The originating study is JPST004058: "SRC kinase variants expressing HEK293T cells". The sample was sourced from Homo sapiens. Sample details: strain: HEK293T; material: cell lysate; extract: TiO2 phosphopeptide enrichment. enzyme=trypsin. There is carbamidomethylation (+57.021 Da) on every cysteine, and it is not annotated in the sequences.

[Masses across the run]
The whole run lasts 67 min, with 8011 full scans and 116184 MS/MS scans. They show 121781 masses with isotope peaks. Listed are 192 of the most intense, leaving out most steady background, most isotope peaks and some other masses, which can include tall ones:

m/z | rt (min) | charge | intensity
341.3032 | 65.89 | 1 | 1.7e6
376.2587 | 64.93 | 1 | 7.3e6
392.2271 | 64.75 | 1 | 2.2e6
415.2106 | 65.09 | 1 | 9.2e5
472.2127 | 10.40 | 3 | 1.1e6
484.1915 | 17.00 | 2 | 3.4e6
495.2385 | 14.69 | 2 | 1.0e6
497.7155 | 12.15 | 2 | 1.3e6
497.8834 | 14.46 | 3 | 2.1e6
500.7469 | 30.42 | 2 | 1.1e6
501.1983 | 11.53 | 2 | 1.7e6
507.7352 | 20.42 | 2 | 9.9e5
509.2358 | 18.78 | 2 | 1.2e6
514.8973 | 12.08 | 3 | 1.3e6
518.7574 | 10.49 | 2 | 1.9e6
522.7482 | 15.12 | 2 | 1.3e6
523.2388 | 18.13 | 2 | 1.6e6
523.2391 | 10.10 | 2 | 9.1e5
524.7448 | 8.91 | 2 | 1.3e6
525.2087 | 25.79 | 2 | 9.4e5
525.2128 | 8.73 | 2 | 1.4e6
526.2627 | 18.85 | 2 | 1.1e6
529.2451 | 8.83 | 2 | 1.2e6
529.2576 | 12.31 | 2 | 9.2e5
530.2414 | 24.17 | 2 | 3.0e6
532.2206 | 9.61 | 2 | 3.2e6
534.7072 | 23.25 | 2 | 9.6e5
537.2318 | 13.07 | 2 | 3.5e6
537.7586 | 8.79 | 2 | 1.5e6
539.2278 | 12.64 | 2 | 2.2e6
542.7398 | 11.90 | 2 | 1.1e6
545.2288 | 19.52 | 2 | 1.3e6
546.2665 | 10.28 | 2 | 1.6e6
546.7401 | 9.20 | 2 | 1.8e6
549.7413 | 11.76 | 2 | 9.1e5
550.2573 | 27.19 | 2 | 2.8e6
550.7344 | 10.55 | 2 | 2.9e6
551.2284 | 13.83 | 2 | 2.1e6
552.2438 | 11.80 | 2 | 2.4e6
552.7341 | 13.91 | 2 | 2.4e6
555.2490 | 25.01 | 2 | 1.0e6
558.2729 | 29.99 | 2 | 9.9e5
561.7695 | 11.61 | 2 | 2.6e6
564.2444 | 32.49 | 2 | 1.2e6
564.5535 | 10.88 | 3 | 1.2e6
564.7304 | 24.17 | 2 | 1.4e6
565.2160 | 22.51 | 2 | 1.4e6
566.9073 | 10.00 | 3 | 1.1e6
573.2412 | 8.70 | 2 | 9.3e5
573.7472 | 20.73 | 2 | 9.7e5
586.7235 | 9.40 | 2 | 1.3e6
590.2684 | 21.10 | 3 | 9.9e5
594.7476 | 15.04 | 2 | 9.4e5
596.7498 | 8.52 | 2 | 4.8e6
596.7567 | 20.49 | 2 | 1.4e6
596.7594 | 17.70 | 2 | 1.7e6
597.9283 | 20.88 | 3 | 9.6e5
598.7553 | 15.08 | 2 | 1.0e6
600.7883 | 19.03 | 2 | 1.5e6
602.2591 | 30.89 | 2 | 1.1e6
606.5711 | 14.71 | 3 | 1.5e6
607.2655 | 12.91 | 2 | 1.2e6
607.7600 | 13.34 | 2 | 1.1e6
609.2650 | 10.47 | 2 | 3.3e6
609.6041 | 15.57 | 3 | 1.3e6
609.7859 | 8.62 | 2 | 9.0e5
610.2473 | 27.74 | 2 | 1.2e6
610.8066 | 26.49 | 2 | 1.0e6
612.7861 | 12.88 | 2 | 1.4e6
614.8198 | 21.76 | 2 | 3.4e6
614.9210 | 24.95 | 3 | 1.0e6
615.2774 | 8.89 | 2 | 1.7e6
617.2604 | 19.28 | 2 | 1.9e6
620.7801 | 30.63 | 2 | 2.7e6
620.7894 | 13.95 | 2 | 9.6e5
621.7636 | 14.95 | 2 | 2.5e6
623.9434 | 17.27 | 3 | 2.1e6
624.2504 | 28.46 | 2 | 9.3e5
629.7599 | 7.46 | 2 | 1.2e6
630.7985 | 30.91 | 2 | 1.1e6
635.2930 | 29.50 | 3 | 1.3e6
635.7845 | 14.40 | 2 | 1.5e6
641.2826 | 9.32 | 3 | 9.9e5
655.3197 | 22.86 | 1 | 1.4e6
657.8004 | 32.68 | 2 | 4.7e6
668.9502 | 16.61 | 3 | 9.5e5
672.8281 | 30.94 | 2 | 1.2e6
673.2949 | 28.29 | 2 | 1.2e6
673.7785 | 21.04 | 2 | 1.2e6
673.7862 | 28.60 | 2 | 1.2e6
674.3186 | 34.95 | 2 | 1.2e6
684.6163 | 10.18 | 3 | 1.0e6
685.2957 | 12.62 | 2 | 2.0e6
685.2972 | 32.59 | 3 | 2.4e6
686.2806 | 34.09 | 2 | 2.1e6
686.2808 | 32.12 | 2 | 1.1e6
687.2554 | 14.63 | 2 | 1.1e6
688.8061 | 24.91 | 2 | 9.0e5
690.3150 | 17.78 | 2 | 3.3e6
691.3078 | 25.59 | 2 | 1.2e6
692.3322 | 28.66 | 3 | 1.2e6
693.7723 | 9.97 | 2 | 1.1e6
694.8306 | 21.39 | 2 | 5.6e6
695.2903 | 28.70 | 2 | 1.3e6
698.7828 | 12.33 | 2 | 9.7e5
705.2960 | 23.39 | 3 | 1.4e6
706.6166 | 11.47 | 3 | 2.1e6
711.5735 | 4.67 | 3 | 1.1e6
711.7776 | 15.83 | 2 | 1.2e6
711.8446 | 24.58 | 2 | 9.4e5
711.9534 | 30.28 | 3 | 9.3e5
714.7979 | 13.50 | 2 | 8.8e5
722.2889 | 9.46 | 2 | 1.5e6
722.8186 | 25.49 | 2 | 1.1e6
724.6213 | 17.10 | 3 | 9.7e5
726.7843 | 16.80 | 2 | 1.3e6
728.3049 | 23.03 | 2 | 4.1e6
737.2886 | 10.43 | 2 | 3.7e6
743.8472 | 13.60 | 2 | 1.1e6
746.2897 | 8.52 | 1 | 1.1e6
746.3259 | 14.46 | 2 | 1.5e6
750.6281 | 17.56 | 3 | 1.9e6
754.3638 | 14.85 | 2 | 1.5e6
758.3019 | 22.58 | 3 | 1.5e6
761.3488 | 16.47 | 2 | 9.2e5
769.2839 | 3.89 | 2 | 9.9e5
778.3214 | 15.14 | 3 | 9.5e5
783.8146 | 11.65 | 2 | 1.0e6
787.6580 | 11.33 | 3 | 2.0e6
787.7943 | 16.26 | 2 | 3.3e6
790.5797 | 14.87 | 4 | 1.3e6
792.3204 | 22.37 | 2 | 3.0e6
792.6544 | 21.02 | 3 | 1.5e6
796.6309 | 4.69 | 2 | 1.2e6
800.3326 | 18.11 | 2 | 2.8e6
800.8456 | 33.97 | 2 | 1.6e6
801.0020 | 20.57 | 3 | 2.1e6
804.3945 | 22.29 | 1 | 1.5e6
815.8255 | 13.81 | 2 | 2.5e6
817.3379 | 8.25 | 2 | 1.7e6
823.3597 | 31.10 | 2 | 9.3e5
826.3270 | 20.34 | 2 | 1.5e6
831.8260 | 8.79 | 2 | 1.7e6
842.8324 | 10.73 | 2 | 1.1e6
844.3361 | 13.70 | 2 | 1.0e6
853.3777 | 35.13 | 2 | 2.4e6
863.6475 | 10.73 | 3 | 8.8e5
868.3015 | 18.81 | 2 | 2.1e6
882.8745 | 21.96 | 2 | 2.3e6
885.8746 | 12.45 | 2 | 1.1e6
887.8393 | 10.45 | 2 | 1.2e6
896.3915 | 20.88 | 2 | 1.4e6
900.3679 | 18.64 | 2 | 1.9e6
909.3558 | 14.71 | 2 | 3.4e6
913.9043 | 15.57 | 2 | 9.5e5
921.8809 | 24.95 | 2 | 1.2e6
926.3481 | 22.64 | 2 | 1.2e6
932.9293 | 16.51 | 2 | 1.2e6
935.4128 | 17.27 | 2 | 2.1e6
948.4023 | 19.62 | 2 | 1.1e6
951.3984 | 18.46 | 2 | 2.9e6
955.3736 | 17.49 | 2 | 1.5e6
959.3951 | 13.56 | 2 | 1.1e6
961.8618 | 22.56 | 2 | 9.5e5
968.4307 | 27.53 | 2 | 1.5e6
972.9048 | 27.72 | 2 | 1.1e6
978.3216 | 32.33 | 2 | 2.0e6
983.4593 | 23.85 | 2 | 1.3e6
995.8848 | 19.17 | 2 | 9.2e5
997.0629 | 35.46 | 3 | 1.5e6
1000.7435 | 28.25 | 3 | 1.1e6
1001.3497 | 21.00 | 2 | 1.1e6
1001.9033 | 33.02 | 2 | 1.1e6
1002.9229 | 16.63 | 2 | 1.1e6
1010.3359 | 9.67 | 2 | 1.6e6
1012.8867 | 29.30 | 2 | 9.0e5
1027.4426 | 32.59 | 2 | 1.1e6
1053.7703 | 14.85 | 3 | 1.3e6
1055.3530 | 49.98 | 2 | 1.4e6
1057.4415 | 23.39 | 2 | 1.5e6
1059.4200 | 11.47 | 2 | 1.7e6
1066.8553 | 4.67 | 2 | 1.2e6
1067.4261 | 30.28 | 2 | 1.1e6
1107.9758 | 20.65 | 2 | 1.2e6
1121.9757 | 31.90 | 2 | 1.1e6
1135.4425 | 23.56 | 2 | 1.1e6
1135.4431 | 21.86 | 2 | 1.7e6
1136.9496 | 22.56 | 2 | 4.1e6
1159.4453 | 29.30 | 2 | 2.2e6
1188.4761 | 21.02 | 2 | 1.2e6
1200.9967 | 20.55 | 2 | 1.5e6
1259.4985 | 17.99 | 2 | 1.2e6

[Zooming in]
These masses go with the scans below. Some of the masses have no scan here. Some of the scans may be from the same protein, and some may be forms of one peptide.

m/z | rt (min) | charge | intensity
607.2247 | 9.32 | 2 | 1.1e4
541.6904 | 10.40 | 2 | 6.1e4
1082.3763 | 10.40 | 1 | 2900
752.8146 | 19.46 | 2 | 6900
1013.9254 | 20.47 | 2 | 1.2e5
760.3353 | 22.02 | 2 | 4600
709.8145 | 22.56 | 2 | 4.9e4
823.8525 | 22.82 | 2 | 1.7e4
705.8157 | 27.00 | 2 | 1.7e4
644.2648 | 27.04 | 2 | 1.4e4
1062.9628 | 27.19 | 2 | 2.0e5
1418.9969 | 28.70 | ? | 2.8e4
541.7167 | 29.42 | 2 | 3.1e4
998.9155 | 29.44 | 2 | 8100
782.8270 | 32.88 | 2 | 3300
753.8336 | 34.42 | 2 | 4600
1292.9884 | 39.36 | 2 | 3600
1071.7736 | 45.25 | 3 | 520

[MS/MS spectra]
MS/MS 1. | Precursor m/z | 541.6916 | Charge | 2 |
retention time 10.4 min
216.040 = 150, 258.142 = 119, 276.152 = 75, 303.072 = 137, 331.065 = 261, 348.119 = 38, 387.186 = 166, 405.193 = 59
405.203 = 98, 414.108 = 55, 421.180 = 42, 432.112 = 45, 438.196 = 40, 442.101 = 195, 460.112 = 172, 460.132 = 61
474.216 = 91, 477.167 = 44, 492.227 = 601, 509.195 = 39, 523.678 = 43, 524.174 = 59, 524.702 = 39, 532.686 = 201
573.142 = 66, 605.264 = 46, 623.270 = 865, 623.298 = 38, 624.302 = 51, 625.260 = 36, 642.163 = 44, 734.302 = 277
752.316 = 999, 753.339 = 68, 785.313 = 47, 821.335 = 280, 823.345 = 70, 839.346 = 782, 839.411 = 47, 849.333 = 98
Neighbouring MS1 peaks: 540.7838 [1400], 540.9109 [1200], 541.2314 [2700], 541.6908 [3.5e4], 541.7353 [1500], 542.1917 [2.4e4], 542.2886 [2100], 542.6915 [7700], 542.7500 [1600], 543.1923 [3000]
Suggested sequence: Y(ph)SEMSEEK
Est. probability: 99%
Runners-up: none
Source protein: U2 snRNP-associated SURP motif-containing protein (U2SURP, O15042)
Explained peaks: 216.040 a1, 258.142 y2-H2O, 276.152 y2, 303.072 a2, 331.065 b2, 348.119 SEM internal, 387.186 y3-H2O, 405.193 y3, 432.112 a3, 442.101 b3-H2O, 460.112 b3, 474.216 y4-H2O, 477.167 EMSE internal, 492.227 y4, 532.686 prec-H2O²⁺, 573.142 b4-H2O, 605.264 y5-H2O, 623.270 y5, 734.302 y6-H2O, 752.316 y6, 821.335 y7-H2O, 839.346 y7

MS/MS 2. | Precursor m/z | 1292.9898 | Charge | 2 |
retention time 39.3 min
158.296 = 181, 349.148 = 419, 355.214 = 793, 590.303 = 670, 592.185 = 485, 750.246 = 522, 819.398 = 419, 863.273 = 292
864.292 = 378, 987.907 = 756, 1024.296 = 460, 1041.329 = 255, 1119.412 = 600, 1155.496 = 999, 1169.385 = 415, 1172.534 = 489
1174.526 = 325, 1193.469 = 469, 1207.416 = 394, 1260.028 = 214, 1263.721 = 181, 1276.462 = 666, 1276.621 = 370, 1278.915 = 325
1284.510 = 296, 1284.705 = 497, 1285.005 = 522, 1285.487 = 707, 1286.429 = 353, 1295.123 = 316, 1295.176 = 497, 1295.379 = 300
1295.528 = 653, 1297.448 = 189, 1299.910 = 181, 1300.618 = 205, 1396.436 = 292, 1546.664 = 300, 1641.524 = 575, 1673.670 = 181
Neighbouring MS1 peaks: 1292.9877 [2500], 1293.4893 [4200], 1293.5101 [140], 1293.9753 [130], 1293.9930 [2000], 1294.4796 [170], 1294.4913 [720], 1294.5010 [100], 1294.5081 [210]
Suggested sequence: NSFY(ph)MGTCQDEPEQLDDWNR
Est. probability: 90%
Runners-up: none
Source protein: Nuclear mitotic apparatus protein 1 (NUMA1, Q14980)
Explained peaks: 349.148 b3, 592.185 b4, 863.273 b7-H2O, 1024.296 b8-NH3, 1041.329 b8, 1155.496 y9-NH3, 1169.385 b9, 1172.534 y9, 1396.436 b11-NH3

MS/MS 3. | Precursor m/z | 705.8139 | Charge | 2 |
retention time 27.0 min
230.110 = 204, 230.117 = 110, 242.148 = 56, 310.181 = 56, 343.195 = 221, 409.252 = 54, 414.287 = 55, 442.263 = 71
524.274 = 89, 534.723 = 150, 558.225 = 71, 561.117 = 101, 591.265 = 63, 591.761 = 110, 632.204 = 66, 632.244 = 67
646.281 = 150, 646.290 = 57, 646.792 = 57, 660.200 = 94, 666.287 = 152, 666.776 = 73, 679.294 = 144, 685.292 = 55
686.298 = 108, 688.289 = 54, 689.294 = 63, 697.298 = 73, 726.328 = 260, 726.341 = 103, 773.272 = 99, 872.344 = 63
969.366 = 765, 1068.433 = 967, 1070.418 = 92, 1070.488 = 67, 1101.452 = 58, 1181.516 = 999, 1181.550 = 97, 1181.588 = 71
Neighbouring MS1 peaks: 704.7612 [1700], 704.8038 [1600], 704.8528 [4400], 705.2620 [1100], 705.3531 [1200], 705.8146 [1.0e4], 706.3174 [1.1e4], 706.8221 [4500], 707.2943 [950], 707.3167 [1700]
Suggested sequence: TQIVY(ph)SDDVYK
Est. probability: 99%
Runners-up: none
Source protein: Negative elongation factor E (NELFE, P18615)
Explained peaks: 230.117 b2, 310.181 y2, 343.195 b3, 409.252 y3, 442.263 b4, 524.274 y4, 534.723 y8²⁺, 591.265 y9²⁺, 646.281 y10-H2O²⁺, 685.292 b5, 697.298 prec-NH3²⁺, 726.328 y6, 969.366 y7, 1068.433 y8, 1101.452 b9, 1181.516 y9

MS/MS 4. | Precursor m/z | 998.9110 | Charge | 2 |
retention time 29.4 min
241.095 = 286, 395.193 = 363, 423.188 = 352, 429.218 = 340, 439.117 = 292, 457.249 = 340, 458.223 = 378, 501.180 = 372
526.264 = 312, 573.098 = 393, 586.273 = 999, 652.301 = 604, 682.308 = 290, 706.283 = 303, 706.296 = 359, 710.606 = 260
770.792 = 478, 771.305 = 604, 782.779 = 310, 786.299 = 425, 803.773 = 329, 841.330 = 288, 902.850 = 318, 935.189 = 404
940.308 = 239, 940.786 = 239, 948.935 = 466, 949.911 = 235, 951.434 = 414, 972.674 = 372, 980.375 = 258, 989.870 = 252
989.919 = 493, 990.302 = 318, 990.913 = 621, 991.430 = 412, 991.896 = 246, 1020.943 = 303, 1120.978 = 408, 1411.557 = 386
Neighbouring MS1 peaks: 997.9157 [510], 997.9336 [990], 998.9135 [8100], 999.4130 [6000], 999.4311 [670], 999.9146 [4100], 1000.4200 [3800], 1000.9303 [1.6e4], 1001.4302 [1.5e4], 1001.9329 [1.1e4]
Suggested sequence: LDVEEPDSANS(ph)SFYSTR
Est. probability: 20%
Runners-up: LDVEEPDSANSS(ph)FYSTR, probability 15%; LDVEEPDSANSSFY(ph)STR, probability 10%; LDVEEPDS(ph)ANSSFYSTR, probability 10%
Same sequence; the site is what is uncertain.
Source protein: Nuclear mitotic apparatus protein 1 (NUMA1, Q14980), if the peptide is right
Explained peaks (first sequence): 526.264 y4, 586.273 b5, 706.283 y12²⁺, 1411.557 y12

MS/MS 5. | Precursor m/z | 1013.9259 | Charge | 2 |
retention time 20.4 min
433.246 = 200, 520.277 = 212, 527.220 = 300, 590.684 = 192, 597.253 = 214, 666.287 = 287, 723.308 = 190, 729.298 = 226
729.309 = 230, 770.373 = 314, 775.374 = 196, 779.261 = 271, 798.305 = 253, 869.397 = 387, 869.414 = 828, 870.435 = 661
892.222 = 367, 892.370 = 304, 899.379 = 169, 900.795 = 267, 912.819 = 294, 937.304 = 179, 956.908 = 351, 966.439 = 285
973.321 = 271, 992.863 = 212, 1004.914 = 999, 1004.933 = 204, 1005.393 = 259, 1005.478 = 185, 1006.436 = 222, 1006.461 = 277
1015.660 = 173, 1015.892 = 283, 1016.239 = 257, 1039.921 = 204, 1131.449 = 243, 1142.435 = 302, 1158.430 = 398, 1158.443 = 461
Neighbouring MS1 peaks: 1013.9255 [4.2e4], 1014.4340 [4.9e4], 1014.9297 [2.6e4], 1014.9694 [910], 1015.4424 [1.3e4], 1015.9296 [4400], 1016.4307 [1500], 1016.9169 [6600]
Suggested sequence: NEEENIY(ph)SVPHDSTQGK
Est. probability: 50%
Runners-up: NEEENIYS(ph)VPHDSTQGK, probability 40%
Same sequence; the site is what is uncertain.
Source protein: Rho GTPase-activating protein 35 (ARHGAP35, Q9NRY4)
Explained peaks (first sequence): 433.246 y4, 520.277 y5, 666.287 PHDSTQ internal, 729.309 b6, 869.414 y8, 892.370 y15²⁺, 956.908 y16²⁺, 1004.914 prec-H2O²⁺, 1158.430 b9

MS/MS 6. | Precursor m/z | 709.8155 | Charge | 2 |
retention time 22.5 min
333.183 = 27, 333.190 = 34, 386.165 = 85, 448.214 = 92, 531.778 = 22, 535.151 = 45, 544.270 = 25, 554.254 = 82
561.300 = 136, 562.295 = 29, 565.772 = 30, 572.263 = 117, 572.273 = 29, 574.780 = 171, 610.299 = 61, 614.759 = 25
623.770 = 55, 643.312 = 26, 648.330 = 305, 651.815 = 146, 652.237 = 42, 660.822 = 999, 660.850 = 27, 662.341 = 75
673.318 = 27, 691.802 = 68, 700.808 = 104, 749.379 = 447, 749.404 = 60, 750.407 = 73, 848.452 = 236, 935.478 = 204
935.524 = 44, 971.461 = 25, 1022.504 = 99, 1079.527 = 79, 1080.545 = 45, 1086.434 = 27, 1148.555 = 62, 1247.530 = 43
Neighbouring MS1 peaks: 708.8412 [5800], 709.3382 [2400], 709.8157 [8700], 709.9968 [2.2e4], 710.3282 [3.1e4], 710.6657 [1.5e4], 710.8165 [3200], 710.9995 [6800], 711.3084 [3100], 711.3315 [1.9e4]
Suggested sequence: TAS(ph)GSSVTSLDGTR
Est. probability: 98%
Runners-up: none
Source protein: Protein NDRG1 (NDRG1, Q92597)
Explained peaks: 333.190 y3, 386.165 b5-H3PO4, 448.214 y4, 544.270 y5-NH3, 561.300 y5, 572.263 b7-H3PO4, 574.780 y12-H3PO4²⁺, 610.299 y13-H3PO4²⁺, 614.759 y12-H2O²⁺, 623.770 y12²⁺, 648.330 y6, 652.237 b7-H2O, 660.822 prec-H3PO4²⁺, 673.318 b8-H3PO4, 700.808 prec-H2O²⁺, 749.379 y7, 848.452 y8, 935.478 y9, 1022.504 y10, 1079.527 y11, 1086.434 b11, 1148.555 y12-H3PO4

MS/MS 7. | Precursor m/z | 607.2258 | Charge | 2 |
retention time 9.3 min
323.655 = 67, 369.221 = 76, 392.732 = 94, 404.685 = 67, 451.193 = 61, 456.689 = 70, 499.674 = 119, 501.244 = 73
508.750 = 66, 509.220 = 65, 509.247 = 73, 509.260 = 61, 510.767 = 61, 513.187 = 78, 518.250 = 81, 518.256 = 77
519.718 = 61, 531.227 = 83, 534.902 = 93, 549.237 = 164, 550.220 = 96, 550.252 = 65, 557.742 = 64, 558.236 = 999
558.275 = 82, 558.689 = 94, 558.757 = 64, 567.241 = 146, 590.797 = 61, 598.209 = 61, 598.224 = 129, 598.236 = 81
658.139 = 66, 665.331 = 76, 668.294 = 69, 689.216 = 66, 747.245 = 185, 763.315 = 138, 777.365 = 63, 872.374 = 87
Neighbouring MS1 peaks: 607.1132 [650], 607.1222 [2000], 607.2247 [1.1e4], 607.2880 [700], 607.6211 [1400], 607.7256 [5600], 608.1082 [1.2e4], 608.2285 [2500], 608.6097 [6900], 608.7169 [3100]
Suggested sequence: SGAHS(ph)SAS(ph)PPR
Est. probability: 50%
Runners-up: SGAHSS(ph)AS(ph)PPR, probability 25%; SGAHS(ph)S(ph)ASPPR, probability 10%
Same sequence; the site is what is uncertain.
Source protein: Negative elongation factor E (NELFE, P18615)
Explained peaks (first sequence): 369.221 y3, 499.674 y8²⁺, 509.220 b6-H3PO4, 558.236 prec-H3PO4²⁺, 598.224 prec-H2O²⁺, 747.245 b8-H3PO4, 763.315 y7-H3PO4

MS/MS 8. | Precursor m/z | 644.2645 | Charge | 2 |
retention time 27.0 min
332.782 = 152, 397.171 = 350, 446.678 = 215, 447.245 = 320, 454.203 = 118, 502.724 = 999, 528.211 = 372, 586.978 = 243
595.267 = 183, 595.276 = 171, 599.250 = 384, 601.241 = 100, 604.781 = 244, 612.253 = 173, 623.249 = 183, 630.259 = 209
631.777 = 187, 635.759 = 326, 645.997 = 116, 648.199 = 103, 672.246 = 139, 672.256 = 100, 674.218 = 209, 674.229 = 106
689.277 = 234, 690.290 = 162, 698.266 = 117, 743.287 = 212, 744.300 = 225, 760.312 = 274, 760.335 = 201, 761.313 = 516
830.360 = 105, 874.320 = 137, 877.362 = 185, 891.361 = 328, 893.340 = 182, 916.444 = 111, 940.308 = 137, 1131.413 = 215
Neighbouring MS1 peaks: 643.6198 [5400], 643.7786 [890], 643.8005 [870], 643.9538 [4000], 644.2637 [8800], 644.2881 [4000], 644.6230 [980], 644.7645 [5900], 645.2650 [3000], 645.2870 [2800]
Suggested sequence: none found

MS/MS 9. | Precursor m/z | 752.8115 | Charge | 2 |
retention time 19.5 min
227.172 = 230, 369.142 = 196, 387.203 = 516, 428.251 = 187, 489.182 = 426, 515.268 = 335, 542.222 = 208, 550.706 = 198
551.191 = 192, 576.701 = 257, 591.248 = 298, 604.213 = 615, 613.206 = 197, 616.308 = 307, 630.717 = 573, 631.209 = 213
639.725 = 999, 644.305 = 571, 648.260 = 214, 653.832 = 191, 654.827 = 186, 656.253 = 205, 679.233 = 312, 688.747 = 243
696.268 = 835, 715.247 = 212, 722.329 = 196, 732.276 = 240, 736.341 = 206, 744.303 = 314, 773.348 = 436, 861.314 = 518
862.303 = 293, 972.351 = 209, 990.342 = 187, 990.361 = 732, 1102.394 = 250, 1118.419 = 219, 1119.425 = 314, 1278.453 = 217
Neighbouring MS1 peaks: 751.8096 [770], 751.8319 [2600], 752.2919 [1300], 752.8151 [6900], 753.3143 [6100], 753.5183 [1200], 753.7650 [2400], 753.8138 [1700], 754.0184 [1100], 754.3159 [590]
Suggested sequence: ILCQEEQDAY(ph)R
Est. probability: 99%
Runners-up: none
Source protein: Lys-63-specific deubiquitinase BRCC36 (BRCC3, P46736)
Explained peaks: 227.172 b2, 387.203 b3, 489.182 y3, 515.268 b4, 550.706 y8-H2O²⁺, 551.191 y8-NH3²⁺, 604.213 y4, 616.308 a5, 630.717 y9-H2O²⁺, 631.209 y9-NH3²⁺, 639.725 y9²⁺, 644.305 b5, 696.268 y10²⁺, 715.247 y5-NH3, 732.276 y5, 744.303 prec-NH3²⁺, 773.348 b6, 861.314 y6, 972.351 y7-H2O, 990.361 y7, 1118.419 y8, 1278.453 y9

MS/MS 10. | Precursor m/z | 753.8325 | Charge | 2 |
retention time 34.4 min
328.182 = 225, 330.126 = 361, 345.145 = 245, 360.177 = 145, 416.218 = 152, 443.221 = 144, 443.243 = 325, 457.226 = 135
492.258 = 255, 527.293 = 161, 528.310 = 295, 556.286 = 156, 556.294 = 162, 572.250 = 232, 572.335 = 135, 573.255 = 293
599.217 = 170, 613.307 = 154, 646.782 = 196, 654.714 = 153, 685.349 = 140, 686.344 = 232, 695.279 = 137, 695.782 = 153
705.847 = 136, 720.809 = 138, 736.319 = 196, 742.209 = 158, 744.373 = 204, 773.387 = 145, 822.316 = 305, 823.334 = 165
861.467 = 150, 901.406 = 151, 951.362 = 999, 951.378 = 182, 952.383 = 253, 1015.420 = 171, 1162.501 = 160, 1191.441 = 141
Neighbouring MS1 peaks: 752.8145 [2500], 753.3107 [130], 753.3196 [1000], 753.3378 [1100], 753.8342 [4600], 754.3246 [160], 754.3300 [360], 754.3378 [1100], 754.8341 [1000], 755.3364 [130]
Suggested sequence: VDDLLESY(ph)M(ox)GIR
Est. probability: 95%
Runners-up: none
Source protein: PDZ domain-containing protein GIPC1 (GIPC1, O14908) (or a close relative)
Explained peaks: 330.126 b3, 443.221 b4, 457.226 DDLL internal, 492.258 y4, 556.294 b5, 646.782 y10²⁺, 685.349 b6, 695.279 y11-H2O²⁺, 695.782 y11-NH3²⁺, 822.316 y6, 951.362 y7, 1015.420 b8

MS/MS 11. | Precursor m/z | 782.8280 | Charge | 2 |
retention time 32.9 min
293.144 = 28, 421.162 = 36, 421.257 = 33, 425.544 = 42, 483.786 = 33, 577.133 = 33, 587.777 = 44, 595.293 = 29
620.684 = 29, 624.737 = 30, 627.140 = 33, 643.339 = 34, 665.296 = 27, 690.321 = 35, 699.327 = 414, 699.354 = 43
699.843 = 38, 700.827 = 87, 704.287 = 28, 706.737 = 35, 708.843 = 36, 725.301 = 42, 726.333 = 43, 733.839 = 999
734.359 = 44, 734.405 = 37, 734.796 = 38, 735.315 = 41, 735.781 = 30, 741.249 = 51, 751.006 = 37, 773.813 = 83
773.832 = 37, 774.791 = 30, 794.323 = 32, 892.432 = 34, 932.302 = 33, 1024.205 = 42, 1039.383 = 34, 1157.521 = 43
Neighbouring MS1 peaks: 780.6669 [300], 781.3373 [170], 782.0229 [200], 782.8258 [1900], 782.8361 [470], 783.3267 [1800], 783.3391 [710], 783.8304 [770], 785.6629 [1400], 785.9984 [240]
Suggested sequence: S(ph)PRDWEQFEYK
Est. probability: 90%
Runners-up: none
Source protein: Nuclear mitotic apparatus protein 1 (NUMA1, Q14980)
Explained peaks: 293.144 y2-NH3, 421.162 b3, 690.321 y10-H2O²⁺, 699.327 y10²⁺, 733.839 prec-H3PO4²⁺, 773.813 prec-H2O²⁺, 1157.521 b9-H3PO4

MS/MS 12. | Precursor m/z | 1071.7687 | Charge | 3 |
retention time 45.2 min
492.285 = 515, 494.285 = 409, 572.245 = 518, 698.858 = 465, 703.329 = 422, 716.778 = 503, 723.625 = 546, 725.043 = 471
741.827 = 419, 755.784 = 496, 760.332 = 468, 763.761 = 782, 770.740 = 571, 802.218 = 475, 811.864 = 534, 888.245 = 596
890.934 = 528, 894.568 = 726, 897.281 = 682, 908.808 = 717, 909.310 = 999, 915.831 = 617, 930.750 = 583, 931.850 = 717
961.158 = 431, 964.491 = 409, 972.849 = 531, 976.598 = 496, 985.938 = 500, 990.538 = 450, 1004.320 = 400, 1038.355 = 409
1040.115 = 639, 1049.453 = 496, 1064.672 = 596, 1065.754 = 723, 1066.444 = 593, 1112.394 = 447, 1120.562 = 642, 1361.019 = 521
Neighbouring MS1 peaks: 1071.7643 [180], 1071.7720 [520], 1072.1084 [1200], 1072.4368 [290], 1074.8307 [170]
Suggested sequence: unknown

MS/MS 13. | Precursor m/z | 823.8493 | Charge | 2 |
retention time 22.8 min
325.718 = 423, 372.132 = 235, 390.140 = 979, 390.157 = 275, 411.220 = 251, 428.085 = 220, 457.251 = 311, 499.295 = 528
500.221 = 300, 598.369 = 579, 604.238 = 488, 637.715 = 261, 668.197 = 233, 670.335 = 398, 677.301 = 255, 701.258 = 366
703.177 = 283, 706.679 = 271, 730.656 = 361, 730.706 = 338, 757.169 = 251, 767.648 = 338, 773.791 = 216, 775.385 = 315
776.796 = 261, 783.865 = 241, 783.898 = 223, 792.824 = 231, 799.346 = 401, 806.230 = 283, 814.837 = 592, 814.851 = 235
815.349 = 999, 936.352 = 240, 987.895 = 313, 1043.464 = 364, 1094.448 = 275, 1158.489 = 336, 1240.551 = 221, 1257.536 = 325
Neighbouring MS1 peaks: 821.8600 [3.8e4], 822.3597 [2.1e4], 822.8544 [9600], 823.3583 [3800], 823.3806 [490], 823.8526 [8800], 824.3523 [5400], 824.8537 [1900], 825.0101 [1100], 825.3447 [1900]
Suggested sequence: RTQIVY(ph)SDDVY(ph)K
Est. probability: 80%
Runners-up: RTQIVYS(ph)DDVY(ph)K, probability 5%
Same sequence; the site is what is uncertain.
Source protein: Negative elongation factor E (NELFE, P18615)
Explained peaks (first sequence): 372.132 y2-H2O, 390.140 y2, 499.295 b4, 598.369 b5, 604.238 y4, 701.258 y5-H2O, 814.837 prec-H2O²⁺, 815.349 prec-NH3²⁺, 1043.464 b8, 1158.489 b9, 1257.536 b10

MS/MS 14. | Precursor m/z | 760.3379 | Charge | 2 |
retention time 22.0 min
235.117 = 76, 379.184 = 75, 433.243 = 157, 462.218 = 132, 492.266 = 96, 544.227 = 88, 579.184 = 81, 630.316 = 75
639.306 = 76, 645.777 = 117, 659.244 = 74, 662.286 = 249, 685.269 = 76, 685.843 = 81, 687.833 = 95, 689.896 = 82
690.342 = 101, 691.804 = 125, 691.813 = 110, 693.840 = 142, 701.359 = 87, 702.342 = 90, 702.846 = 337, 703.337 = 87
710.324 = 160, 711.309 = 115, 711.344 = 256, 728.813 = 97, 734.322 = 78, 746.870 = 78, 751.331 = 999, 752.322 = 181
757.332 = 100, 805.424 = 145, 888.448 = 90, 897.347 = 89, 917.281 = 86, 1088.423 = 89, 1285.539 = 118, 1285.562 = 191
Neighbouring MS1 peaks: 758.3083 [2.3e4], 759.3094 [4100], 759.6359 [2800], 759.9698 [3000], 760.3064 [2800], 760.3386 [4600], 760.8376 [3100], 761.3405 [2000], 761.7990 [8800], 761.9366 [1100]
Suggested sequence: HPSS(ph)PECLVSAQK
Est. probability: 65%
Runners-up: HPS(ph)SPECLVSAQK, probability 25%
Same sequence; the site is what is uncertain.
Source protein: Nuclear mitotic apparatus protein 1 (NUMA1, Q14980)
Explained peaks (first sequence): 235.117 b2, 433.243 y4, 544.227 b9²⁺, 691.804 y12²⁺, 711.344 prec-H3PO4²⁺, 751.331 prec-H2O²⁺, 805.424 y7, 1285.539 y11

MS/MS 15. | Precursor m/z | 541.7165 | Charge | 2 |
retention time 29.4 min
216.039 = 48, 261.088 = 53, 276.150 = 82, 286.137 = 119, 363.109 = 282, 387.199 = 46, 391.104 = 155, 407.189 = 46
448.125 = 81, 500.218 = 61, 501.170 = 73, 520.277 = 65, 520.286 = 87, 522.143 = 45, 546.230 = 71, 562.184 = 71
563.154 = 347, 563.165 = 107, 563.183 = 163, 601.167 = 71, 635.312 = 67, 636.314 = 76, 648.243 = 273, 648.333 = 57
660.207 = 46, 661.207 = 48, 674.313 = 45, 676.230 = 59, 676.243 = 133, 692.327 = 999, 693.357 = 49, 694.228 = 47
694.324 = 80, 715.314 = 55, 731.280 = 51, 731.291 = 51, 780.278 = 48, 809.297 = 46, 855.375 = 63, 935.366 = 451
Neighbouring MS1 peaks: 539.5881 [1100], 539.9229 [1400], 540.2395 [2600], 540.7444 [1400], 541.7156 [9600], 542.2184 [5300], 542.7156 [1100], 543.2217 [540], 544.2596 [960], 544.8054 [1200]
Suggested sequence: FY(ph)GDLMEK
Est. probability: 99%
Runners-up: none
Source protein: Probable ATP-dependent RNA helicase DDX23 (DDX23, Q9BUQ8)
Explained peaks: 216.039 immonium Y(ph), 261.088 ME internal, 276.150 y2, 286.137 GDL internal, 363.109 a2, 391.104 b2, 407.189 y3, 448.125 b3, 520.277 y4, 563.154 b4, 635.312 y5, 648.243 a5, 674.313 y6-H2O, 676.243 b5, 692.327 y6, 935.366 y7

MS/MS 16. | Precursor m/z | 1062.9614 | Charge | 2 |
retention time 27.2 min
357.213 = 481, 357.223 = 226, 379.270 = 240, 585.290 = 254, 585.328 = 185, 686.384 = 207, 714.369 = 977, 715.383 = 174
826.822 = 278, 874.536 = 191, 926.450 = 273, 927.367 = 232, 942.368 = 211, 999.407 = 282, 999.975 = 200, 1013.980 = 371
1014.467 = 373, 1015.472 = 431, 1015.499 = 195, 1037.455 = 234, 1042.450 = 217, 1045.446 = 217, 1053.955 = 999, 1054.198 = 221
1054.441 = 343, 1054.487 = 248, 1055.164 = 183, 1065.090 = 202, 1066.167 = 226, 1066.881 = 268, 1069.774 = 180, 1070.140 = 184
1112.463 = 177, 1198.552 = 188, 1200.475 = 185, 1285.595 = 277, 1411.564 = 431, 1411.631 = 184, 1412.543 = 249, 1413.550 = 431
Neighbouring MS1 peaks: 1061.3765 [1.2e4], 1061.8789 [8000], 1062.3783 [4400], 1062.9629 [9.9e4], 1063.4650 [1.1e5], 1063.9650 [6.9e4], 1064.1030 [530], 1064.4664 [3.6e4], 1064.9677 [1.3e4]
Suggested sequence: KLDVEEPDSANSSFYS(ph)TR
Est. probability: 30%
Runners-up: KLDVEEPDSANSSFY(ph)STR, probability 30%; KLDVEEPDSANSS(ph)FYSTR, probability 10%; KLDVEEPDSANSSFYST(ph)R, probability 10%
Same sequence; the site is what is uncertain.
Source protein: Nuclear mitotic apparatus protein 1 (NUMA1, Q14980)
Explained peaks (first sequence): 357.213 b3, 585.328 b5, 714.369 b6, 826.822 y14-NH3²⁺, 926.450 b8, 927.367 y7, 942.368 y16²⁺, 1013.980 prec-H3PO4²⁺, 1014.467 y9-H3PO4, 1015.472 y9-H3PO4 isotope, 1053.955 prec-H2O²⁺, 1054.441 prec-NH3²⁺, 1112.463 y9, 1198.552 b11, 1285.595 b12, 1411.564 y12

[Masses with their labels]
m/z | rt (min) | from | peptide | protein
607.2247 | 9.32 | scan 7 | SGAHS(ph)SAS(ph)PPR (site uncertain) | NELFE
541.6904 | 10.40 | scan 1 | Y(ph)SEMSEEK | U2SURP
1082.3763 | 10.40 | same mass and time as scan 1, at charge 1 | Y(ph)SEMSEEK | U2SURP
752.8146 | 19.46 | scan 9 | ILCQEEQDAY(ph)R | BRCC3
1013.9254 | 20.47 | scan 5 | NEEENIY(ph)SVPHDSTQGK (site uncertain) | ARHGAP35
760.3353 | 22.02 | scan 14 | HPSS(ph)PECLVSAQK (site uncertain) | NUMA1
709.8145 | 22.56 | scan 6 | TAS(ph)GSSVTSLDGTR | NDRG1
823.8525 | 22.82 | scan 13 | RTQIVY(ph)SDDVY(ph)K (site uncertain) | NELFE
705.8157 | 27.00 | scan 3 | TQIVY(ph)SDDVYK | NELFE
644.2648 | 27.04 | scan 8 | unlabelled | -
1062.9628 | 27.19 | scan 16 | KLDVEEPDSANSSFYS(ph)TR (site uncertain) | NUMA1
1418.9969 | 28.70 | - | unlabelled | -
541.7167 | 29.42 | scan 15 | FY(ph)GDLMEK | DDX23
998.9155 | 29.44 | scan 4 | LDVEEPDSANS(ph)SFYSTR (only a guess) | NUMA1, if the peptide is right
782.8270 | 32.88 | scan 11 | S(ph)PRDWEQFEYK | NUMA1
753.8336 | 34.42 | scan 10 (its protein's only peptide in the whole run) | VDDLLESY(ph)M(ox)GIR | GIPC1 (or a close relative) (rests on one peptide)
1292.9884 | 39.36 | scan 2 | NSFY(ph)MGTCQDEPEQLDDWNR | NUMA1
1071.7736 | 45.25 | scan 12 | unlabelled | -

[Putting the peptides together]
- Scans 2, 11, 14 and 16: 4 peptides of Nuclear mitotic apparatus protein 1 (NUMA1, Q14980). These scans cover residues 74-86, 112-122, 1822-1839 and 1900-1919 of its 2115 residues. Scan 4 may belong here too.
- Scans 3, 7 and 13: 3 peptides of Negative elongation factor E (NELFE, P18615). These scans cover residues 174-184 and 362-373 of its 380 residues.